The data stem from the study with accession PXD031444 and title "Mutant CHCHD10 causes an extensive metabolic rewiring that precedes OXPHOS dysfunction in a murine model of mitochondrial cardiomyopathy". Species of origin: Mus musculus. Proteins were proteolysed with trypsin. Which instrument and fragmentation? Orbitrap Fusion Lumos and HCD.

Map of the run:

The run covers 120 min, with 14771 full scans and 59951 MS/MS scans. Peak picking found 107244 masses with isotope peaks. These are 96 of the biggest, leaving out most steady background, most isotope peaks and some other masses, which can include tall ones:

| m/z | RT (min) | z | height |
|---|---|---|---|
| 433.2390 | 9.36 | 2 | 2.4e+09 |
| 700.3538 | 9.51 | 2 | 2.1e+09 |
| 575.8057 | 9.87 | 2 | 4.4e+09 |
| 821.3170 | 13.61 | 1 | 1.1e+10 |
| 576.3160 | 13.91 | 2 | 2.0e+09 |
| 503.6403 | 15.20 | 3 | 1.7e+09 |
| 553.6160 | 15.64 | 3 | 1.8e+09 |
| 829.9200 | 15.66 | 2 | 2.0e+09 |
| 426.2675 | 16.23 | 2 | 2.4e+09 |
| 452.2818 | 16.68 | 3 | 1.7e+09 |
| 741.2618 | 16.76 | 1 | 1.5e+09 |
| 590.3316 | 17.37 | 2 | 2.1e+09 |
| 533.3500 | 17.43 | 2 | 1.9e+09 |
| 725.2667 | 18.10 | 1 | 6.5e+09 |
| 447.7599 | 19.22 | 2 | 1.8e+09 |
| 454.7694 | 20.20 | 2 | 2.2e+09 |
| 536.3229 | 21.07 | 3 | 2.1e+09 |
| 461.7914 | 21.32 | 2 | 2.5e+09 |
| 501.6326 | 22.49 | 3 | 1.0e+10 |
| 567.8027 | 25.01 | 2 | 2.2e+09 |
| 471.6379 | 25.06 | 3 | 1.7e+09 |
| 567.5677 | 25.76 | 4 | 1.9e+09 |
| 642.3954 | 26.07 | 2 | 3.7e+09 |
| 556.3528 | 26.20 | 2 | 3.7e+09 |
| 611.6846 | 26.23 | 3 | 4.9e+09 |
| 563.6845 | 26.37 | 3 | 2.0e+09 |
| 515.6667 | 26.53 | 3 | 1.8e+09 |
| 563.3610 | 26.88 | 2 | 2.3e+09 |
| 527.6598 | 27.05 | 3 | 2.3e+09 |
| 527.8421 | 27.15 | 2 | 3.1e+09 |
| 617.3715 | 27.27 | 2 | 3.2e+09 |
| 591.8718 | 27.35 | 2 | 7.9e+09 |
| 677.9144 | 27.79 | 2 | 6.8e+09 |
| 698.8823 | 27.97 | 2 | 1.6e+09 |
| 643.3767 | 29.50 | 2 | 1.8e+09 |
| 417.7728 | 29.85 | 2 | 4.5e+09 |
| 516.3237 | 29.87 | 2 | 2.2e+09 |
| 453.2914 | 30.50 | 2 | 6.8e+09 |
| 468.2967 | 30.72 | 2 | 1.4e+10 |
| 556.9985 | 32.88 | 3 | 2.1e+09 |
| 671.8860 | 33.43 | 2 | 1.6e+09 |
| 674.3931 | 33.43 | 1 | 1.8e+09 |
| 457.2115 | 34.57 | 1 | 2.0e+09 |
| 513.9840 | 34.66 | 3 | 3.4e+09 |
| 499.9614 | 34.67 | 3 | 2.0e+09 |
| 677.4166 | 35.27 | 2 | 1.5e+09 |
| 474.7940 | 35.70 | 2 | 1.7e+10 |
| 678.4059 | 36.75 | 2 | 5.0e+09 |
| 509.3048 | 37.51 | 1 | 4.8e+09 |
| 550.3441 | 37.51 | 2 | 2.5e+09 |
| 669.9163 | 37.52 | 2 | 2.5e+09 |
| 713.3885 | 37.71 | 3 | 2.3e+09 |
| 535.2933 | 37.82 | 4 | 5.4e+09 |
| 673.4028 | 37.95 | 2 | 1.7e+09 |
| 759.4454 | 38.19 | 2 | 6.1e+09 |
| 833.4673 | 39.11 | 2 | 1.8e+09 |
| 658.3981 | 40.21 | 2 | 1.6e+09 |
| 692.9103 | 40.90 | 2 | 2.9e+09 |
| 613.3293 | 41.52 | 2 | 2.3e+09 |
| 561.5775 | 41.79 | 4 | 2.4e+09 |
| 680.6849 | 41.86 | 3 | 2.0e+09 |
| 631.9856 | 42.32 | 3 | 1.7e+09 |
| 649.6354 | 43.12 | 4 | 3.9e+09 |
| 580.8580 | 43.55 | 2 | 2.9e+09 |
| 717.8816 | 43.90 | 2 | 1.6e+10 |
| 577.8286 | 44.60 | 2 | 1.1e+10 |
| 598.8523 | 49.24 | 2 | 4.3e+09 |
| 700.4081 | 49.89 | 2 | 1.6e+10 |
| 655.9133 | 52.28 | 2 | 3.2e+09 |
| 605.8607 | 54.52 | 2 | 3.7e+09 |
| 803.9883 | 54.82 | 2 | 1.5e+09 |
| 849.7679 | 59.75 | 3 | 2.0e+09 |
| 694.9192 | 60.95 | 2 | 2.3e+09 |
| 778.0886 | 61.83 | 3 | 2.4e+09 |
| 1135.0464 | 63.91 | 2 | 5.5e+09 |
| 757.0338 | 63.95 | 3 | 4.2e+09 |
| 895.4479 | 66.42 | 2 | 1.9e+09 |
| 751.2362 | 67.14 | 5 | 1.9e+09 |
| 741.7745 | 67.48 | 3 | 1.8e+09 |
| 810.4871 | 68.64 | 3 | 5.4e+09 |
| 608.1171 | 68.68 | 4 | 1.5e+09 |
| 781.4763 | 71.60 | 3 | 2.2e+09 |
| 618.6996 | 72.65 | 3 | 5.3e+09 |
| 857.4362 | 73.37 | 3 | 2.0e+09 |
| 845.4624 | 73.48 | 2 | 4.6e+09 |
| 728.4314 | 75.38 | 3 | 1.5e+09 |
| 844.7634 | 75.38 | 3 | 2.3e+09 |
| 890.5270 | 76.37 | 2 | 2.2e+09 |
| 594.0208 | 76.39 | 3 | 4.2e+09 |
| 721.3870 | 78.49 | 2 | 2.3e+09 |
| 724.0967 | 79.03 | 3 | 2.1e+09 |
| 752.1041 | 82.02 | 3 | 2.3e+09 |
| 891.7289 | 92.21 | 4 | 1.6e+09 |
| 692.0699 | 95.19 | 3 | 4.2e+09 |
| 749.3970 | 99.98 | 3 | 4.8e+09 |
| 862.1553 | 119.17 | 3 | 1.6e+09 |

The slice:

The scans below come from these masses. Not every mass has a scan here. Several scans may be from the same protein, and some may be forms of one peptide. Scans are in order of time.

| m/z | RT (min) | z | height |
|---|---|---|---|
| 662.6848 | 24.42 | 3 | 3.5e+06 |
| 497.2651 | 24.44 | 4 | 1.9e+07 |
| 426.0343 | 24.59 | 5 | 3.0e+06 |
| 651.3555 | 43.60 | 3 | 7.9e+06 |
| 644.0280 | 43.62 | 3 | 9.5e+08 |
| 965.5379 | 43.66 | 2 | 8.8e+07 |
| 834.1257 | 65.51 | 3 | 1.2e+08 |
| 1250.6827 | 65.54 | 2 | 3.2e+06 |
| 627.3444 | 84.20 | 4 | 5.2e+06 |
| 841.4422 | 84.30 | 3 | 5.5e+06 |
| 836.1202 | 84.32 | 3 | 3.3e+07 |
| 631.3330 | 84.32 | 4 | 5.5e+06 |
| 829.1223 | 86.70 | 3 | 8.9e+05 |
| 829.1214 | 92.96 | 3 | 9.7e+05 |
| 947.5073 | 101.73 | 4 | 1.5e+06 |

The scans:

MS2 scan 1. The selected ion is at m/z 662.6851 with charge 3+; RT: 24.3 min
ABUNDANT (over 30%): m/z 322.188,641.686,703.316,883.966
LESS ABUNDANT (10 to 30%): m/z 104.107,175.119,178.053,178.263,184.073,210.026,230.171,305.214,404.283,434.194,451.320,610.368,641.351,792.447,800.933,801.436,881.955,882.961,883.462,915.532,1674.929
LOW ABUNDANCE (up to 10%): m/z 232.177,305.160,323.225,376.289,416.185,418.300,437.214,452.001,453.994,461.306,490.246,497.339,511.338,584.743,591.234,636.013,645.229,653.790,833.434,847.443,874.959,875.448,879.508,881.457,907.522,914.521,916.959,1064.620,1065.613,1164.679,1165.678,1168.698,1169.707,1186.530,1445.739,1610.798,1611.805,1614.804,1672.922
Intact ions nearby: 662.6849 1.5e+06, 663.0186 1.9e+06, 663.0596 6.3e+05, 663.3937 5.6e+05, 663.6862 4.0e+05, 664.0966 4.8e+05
Best candidate: [TMTpro]-K[TMTpro]NGLM[Oxidation]DHEDFR - very strong, 99%
Source protein: Alpha-actinin-2 (Actn2, Q9JI91)
Assignments: y2 = 322.19, y5 = 703.32, prec-CH4SO+++ M+1 = 641.69, prec-CH4SO+++ = 641.35, whole tag = 305.21, y1 = 175.12, b5 M+1 = 1169.71, b5 = 1168.70, y3 = 437.21, b4++ = 511.34, y2-NH3 = 305.16

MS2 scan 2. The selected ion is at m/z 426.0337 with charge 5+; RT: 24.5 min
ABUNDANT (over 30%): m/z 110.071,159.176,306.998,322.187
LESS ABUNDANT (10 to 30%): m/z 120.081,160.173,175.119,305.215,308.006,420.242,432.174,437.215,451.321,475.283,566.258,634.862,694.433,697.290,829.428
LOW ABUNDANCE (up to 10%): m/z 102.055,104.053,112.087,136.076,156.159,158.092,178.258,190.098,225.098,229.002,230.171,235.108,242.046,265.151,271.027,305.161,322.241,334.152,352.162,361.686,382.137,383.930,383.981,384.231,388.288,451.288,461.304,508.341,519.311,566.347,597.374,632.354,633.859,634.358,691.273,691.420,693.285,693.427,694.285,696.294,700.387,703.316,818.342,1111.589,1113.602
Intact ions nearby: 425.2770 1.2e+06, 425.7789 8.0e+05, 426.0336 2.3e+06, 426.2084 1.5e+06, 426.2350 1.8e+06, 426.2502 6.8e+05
Relative to scan 1, the neutral mass is about 140.10 Da heavier. Recurring here: scan 1's y1, y2, y3 and y5.
Best candidate: [TMTpro]-RK[TMTpro]NGLMDHEDFR - very strong, 99%
Source protein: Alpha-actinin-2 (Actn2, Q9JI91)
Assignments: y2 = 322.19, immonium H = 110.07, y1 = 175.12, b7+++ = 475.28, y3 = 437.22, y4 = 566.26, whole tag = 305.22, immonium F = 120.08, y1-NH3 = 158.09, y2-NH3 = 305.16, y5 = 703.32, y5++ = 352.16, immonium E = 102.06, y6 = 818.34, y5+++ = 235.11, immonium M = 104.05, immonium R-NH3 = 112.09, internal-DHE = 382.14

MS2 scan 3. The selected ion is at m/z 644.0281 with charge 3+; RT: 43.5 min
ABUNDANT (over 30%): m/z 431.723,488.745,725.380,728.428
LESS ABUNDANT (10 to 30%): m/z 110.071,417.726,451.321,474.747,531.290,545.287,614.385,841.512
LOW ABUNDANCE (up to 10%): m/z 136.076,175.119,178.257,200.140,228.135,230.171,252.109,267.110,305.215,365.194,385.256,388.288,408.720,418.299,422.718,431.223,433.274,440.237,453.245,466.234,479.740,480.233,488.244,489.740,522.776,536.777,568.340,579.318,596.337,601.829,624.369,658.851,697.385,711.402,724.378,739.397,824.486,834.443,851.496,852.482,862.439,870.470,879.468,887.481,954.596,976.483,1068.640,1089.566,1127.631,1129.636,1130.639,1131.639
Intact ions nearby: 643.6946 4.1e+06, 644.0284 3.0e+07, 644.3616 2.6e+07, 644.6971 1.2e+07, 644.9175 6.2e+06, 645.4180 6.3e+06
Best candidate: [TMTpro]-QYEHNIINYK[TMTpro] - very strong, 99%
Source protein: Alpha-actinin-2 (Actn2, Q9JI91)
Assignments: b5++ = 488.75, b4++ = 431.72, b3 = 725.38, y3 = 728.43, y4 = 841.51, y1 = 451.32, immonium H = 110.07, b6++ = 545.29, y2 = 614.39, b1 = 433.27, b2 = 596.34, internal-HN = 252.11, b4 = 862.44, whole tag = 305.22, y5 = 954.60, a3 = 697.39, y3-NH3 = 711.40, b5 = 976.48, b5-H2O++ = 479.74, internal-NI-CO = 200.14, internal-NI = 228.14, b5-NH3++ = 480.23, b8++ = 658.85, y6 = 1068.64, b4-H2O++ = 422.72, b7++ = 601.83, immonium Y = 136.08, y4-NH3 = 824.49, a4 = 834.44, a2 = 568.34, b6 = 1089.57, internal-EH = 267.11, internal-HNI = 365.19, b6-NH3++ = 536.78

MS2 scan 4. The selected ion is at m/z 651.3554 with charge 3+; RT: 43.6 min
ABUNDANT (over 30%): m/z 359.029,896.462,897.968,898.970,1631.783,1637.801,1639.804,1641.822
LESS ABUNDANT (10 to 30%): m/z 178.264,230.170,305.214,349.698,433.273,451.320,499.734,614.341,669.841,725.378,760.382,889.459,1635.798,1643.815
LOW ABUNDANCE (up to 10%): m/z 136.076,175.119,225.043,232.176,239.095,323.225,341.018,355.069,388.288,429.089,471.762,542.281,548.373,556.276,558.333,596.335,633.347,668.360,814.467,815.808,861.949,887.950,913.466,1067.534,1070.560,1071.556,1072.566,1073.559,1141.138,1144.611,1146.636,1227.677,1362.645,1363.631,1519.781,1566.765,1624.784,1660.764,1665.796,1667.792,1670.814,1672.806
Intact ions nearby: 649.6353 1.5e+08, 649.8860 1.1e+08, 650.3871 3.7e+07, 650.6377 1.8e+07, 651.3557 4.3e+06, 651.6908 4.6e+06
Best candidate: no reliable match

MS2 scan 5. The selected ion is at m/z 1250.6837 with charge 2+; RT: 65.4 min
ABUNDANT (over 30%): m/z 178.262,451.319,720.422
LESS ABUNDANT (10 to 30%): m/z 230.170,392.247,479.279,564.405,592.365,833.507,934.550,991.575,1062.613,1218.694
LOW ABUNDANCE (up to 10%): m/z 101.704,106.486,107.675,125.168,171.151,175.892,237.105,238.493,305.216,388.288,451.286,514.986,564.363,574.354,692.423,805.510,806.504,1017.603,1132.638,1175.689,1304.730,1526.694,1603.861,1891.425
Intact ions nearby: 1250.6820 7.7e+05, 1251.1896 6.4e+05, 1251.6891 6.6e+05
Best candidate: [TMTpro]-SSIQITGALEDQM[Oxidation]NQLK[TMTpro] - very strong, 99%
Source protein: Alpha-actinin-2 (Actn2, Q9JI91)
Assignments: b4 = 720.42, y1 = 451.32, b3 = 592.37, b5 = 833.51, b2 = 479.28, b1 = 392.25, y2 = 564.41, b8 = 1062.61, b6 = 934.55, b7 = 991.58, a3 = 564.36, whole tag = 305.22, a5 = 805.51, y6-CH4SO = 1017.60, a2 = 451.29, b3-H2O = 574.35, a4 = 692.42, y4 = 806.50, b10 = 1304.73, y12-CH4SO = 1603.86, b9 = 1175.69

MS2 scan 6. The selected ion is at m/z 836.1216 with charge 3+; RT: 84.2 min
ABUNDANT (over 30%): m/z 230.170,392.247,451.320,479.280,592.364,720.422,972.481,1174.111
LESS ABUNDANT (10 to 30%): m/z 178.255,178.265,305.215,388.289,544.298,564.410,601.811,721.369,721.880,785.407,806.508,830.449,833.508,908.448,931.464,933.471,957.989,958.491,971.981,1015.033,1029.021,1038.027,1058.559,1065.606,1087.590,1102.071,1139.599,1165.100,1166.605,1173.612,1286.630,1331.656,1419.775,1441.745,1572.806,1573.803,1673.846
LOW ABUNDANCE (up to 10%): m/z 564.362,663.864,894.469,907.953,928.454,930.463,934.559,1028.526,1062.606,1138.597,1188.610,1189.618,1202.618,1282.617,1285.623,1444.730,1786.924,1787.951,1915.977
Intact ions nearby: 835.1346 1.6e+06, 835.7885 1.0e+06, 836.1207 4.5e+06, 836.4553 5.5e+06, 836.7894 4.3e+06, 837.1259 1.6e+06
Compared with scan 5, this peptide measures about 5.99 Da heavier. Shared peaks include scan 5's b3, b4, b5, b6, b8, y1, y2 and y4.
Best candidate: [TMTpro]-SSIQITGALEDQMNQLK[TMTpro] with a sodium ion in place of a proton (+21.982 Da) (unlocalised) - strong, 90%
Source protein: Alpha-actinin-2 (Actn2, Q9JI91)
Assignments: y1 = 451.32, b4 = 720.42, b2 = 479.28, b3 = 592.36, b1 = 392.25, prec-NH3+++ = 830.45, y14++ M+1 = 958.49, whole tag = 305.22, b5 = 833.51, y12 = 1673.85, y2 = 564.41, y14++ = 957.99, y6 = 1065.61, y11 M+1 = 1573.80, y7++ = 601.81, y4 = 806.51, y11 = 1572.81, y8 = 1331.66, b11 = 1441.75, b6 = 934.56, y7 = 1202.62, a3 = 564.36, y9 = 1444.73, b8 = 1062.61, y13 = 1786.92

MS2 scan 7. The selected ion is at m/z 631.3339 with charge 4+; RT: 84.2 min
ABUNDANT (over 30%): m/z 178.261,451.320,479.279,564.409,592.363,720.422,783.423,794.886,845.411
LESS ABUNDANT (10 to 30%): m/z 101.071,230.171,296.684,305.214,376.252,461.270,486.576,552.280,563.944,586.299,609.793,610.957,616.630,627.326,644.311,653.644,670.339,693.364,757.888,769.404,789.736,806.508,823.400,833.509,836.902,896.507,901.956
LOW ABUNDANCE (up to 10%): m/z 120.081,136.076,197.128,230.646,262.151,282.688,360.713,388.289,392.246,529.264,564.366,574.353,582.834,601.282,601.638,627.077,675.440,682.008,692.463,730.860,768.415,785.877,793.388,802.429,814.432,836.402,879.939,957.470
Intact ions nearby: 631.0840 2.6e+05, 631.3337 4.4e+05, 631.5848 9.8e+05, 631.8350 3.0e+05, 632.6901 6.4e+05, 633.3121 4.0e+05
Compared with scan 6, this peptide measures about 15.96 Da heavier. Shared peaks include scan 6's b1, b2, b3, b4, b5, y1, y2 and y4. Shifted by that mass, divided by the ion's charge: scan 6's y7++ to 609.79.
Best candidate: [TMTpro]-SSIQITGALEDQMNQLK[TMTpro] and a calcium ion in place of two protons (+37.947 Da), position not fixed by the fragments - strong, 90%
Source protein: Alpha-actinin-2 (Actn2, Q9JI91)
Assignments: b4 = 720.42, b2 = 479.28, b3 = 592.36, y1 = 451.32, y12++ = 845.41, y11++ = 794.89, y2 = 564.41, immonium Q = 101.07, y13++ = 901.96, b2-H2O = 461.27, whole tag = 305.21, prec-NH3++++ M+1 = 627.33, y12-NH3++ = 836.90, y7++ = 609.79, b5 = 833.51, y4 = 806.51, y9++ = 730.86, b1 = 392.25, y3-NH3 = 675.44, y7-NH3++ = 601.28, y12-H2O++ = 836.40, prec-NH3++++ = 627.08, b3-H2O = 574.35, y3 = 692.46, a3 = 564.37, y14-NH3++ = 957.47, y11-H2O++ = 785.88

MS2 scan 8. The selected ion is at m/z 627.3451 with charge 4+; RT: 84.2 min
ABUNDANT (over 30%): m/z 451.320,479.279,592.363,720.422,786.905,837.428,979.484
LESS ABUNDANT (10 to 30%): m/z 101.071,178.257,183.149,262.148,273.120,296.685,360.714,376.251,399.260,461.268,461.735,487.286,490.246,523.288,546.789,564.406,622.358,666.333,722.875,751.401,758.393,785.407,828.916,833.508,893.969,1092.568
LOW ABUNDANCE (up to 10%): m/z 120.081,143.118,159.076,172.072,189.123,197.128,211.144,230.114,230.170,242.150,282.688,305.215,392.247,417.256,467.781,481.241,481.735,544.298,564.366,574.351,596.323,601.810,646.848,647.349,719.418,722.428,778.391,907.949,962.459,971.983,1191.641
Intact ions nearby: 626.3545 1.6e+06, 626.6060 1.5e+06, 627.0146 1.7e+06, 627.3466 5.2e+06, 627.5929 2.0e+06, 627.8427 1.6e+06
The same neutral mass as scan 6, at another charge and at about the same time. The peaks in common include scan 6's b1, b2, b3, b4, b5, y1, y2 and y7++.
Best candidate: [TMTpro]-SSIQITGALEDQMNQLK[TMTpro], carrying a sodium ion in place of a proton (+21.982 Da) at an undetermined site - strong, 90%
Source protein: Alpha-actinin-2 (Actn2, Q9JI91)
Assignments: b4 = 720.42, y1 = 451.32, b3 = 592.36, b2 = 479.28, y12++ = 837.43, y11++ = 786.91, y2 = 564.41, y9++ = 722.88, immonium Q = 101.07, y10++ = 758.39, y13++ = 893.97, b2-H2O = 461.27, y8++ = 666.33, y12-NH3++ = 828.92, b5 = 833.51, a3 = 564.37, b3-H2O = 574.35, y7++ = 601.81, whole tag = 305.22, y11-NH3++ = 778.39, internal-TGA = 230.11, internal-TG = 159.08, b1 = 392.25, internal-IQ = 242.15

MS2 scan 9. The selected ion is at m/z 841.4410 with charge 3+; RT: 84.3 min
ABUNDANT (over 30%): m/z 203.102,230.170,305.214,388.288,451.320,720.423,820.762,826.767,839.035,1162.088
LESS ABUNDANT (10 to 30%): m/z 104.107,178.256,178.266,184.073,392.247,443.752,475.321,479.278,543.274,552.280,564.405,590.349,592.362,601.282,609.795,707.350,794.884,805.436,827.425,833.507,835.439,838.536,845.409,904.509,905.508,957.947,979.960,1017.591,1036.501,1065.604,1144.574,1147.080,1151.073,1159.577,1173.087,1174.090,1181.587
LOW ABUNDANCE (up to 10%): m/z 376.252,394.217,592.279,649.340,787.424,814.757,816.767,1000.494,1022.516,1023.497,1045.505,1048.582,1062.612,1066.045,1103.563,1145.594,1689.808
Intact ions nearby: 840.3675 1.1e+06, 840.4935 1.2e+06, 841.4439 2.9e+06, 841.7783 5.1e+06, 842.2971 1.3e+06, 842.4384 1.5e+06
Same neutral mass as scan 7, in a different charge state and at about the same time. Recurring here: scan 7's b3, b4, b5, y1, y2, y7++, y11++ and y12++.
Best candidate: [TMTpro]-SSIQITGALEDQMNQLK[TMTpro], carrying a calcium ion in place of two protons (+37.947 Da) at an undetermined site - strong, 90%
Source protein: Alpha-actinin-2 (Actn2, Q9JI91)
Assignments: y1 = 451.32, b4 = 720.42, whole tag = 305.21, prec-H2O+++ = 835.44, b3 = 592.36, y12++ = 845.41, b2 = 479.28, b1 = 392.25, y2 = 564.41, b5 = 833.51, y6 = 1065.60, y7++ = 609.80, y7-NH3++ = 601.28, y11++ = 794.88, b8 = 1062.61, y6-NH3 = 1048.58, y12 = 1689.81, y16++ = 1066.05, y15++ = 1022.52

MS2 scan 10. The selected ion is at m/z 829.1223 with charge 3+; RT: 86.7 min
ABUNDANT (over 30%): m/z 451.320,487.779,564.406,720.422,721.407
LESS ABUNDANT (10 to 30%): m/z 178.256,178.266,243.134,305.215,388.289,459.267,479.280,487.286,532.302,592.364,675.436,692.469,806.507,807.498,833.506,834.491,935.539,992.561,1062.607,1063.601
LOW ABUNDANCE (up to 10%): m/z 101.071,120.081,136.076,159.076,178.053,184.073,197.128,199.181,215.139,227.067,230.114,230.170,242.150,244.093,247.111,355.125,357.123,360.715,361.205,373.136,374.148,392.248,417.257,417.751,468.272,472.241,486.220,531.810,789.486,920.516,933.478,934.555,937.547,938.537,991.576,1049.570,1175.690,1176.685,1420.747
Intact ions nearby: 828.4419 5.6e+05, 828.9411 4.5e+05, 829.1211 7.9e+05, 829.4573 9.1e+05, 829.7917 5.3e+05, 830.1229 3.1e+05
Against scan 5, this peptide measures about 15.01 Da lighter. Recurring here: scan 5's b1, b2, b3, y1, y2 and y4.
Best candidate: [TMTpro]-SSIQ[Deamidated]ITGALEDQMNQLK[TMTpro] - strong, 95%
Source protein: Alpha-actinin-2 (Actn2, Q9JI91)
Assignments: y1 = 451.32, y2 = 564.41, b4 = 721.41, b5 = 834.49, b8 = 1063.60, b3 = 592.36, y4 = 806.51, b7 = 992.56, b6 = 935.54, b2 = 479.28, y3-NH3 = 675.44, whole tag = 305.22, y3 = 692.47, internal-IQ[Deamidated] = 243.13, internal-EDQ-H2O = 355.13, b9 = 1176.69, internal-DQ = 244.09, internal-IT = 215.14, internal-IT-H2O = 197.13, b1 = 392.25, y5 = 937.55, internal-EDQ = 373.14, immonium Q = 101.07, y4-NH3 = 789.49, internal-LEDQ = 486.22, internal-TG = 159.08, y5-NH3 = 920.52, internal-TGA = 230.11, internal-QMN = 374.15, internal-QL = 242.15, b11 = 1420.75

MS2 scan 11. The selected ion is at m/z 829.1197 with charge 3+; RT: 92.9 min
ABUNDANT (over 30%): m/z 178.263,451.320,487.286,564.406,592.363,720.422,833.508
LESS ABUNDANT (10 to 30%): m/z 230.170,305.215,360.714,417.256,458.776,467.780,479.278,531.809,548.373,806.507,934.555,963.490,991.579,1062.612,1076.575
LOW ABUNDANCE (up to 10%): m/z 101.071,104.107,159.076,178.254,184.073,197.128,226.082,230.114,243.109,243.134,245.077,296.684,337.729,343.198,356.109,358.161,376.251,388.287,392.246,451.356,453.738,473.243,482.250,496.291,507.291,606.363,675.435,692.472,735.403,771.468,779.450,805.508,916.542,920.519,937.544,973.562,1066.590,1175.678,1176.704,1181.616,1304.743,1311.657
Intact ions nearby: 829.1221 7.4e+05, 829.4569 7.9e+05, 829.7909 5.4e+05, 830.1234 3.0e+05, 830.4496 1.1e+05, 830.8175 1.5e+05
The same precursor as scan 10, but 6 min later. A modification may sit on another residue here, which would move the fragments between the two sites. The peaks in common include that scan's b1, b2, b3, y1, y2, y4 and y5.
Best candidate: [TMTpro]-SSIQITGALEDQ[Deamidated]MNQLK[TMTpro] - very strong, 98%
Source protein: Alpha-actinin-2 (Actn2, Q9JI91)
Assignments: y1 = 451.32, b4 = 720.42, y2 = 564.41, b5 = 833.51, b3 = 592.36, b8 = 1062.61, y4 = 806.51, b6 = 934.56, b2 = 479.28, b7 = 991.58, whole tag = 305.22, y3-NH3 = 675.44, y5 = 937.54, internal-LE = 243.13, internal-ED = 245.08, b1 = 392.25, internal-LED = 358.16, immonium Q = 101.07, y7 = 1181.62, b6-H2O = 916.54, b7-H2O = 973.56, y5-NH3 = 920.52, internal-TGA = 230.11, a5 = 805.51, internal-QIT = 343.20, internal-TG = 159.08, y6 = 1066.59, internal-NQ = 243.11, b10 = 1304.74

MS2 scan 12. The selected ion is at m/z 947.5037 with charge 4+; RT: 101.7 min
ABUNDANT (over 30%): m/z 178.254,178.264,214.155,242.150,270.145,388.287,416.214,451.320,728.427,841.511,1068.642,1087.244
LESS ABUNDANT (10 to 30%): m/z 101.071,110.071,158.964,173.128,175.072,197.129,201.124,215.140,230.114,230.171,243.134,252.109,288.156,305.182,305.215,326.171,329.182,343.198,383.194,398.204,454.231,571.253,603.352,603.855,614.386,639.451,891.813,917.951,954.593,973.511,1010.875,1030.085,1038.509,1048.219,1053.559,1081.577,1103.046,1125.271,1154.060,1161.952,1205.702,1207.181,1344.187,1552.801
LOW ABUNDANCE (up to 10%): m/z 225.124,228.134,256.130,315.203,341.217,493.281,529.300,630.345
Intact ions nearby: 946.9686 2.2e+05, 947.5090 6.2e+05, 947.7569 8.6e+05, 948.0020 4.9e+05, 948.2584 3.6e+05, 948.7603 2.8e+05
Compared with scan 3, this peptide measures about 1856.92 Da heavier. The peaks in common include scan 3's y1, y2, y3, y4, y5 and y6.
Best candidate: SSIQITGALEDQMNQLK[TMTpro]QYEHNIINYK[TMTpro] - very strong, 99%
Source protein: Alpha-actinin-2 (Actn2, Q9JI91)
Assignments: y1 = 451.32, y3 = 728.43, internal-GAL = 242.15, b3-H2O = 270.15, y4 = 841.51, b4 = 416.21, y6 = 1068.64, y2 = 614.39, y5 = 954.59, whole tag = 305.22, internal-TGA = 230.11, b3 = 288.16, y7++ M+1 = 603.86, immonium Q = 101.07, b4-H2O = 398.20, b2 = 175.07, internal-QIT = 343.20, y7++ = 603.35, immonium H = 110.07, y7 = 1205.70, internal-SIQ = 329.18, y14++ = 1207.18, b17++ = 1081.58, b5 = 529.30, internal-NII = 341.22, b6 = 630.35

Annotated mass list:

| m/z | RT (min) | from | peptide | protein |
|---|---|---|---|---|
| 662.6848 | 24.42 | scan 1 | [TMTpro]-K[TMTpro]NGLM[Oxidation]DHEDFR | Actn2 |
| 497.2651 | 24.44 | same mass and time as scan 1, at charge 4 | [TMTpro]-K[TMTpro]NGLM[Oxidation]DHEDFR | Actn2 |
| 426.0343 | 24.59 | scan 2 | [TMTpro]-RK[TMTpro]NGLMDHEDFR | Actn2 |
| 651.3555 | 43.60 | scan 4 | unassigned | - |
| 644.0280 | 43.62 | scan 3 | [TMTpro]-QYEHNIINYK[TMTpro] | Actn2 |
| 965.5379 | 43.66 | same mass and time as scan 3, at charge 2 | [TMTpro]-QYEHNIINYK[TMTpro] | Actn2 |
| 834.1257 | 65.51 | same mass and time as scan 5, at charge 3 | [TMTpro]-SSIQITGALEDQM[Oxidation]NQLK[TMTpro] | Actn2 |
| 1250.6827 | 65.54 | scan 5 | [TMTpro]-SSIQITGALEDQM[Oxidation]NQLK[TMTpro] | Actn2 |
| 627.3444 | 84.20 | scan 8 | [TMTpro]-SSIQITGALEDQMNQLK[TMTpro] + a sodium ion in place of a proton (+21.982 Da) (site open) | Actn2 |
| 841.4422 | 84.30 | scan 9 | [TMTpro]-SSIQITGALEDQMNQLK[TMTpro], carrying a calcium ion in place of two protons (+37.947 Da) at an undetermined site | Actn2 |
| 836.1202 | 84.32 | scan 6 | [TMTpro]-SSIQITGALEDQMNQLK[TMTpro] with a sodium ion in place of a proton (+21.982 Da); the site is not settled | Actn2 |
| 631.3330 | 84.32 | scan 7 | [TMTpro]-SSIQITGALEDQMNQLK[TMTpro] plus a calcium ion in place of two protons (+37.947 Da), site not determined | Actn2 |
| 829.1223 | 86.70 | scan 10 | [TMTpro]-SSIQ[Deamidated]ITGALEDQMNQLK[TMTpro] | Actn2 |
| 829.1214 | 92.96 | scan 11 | [TMTpro]-SSIQITGALEDQ[Deamidated]MNQLK[TMTpro] | Actn2 |
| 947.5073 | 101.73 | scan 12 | SSIQITGALEDQMNQLK[TMTpro]QYEHNIINYK[TMTpro] | Actn2 |

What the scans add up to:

- Scans 1, 2, 3, 5, 6, 7, 8, 9, 10, 11 and 12: 5 peptides of Alpha-actinin-2 (Actn2, Q9JI91). These scans cover residues 663-689 and 768-779 of its 894 residues.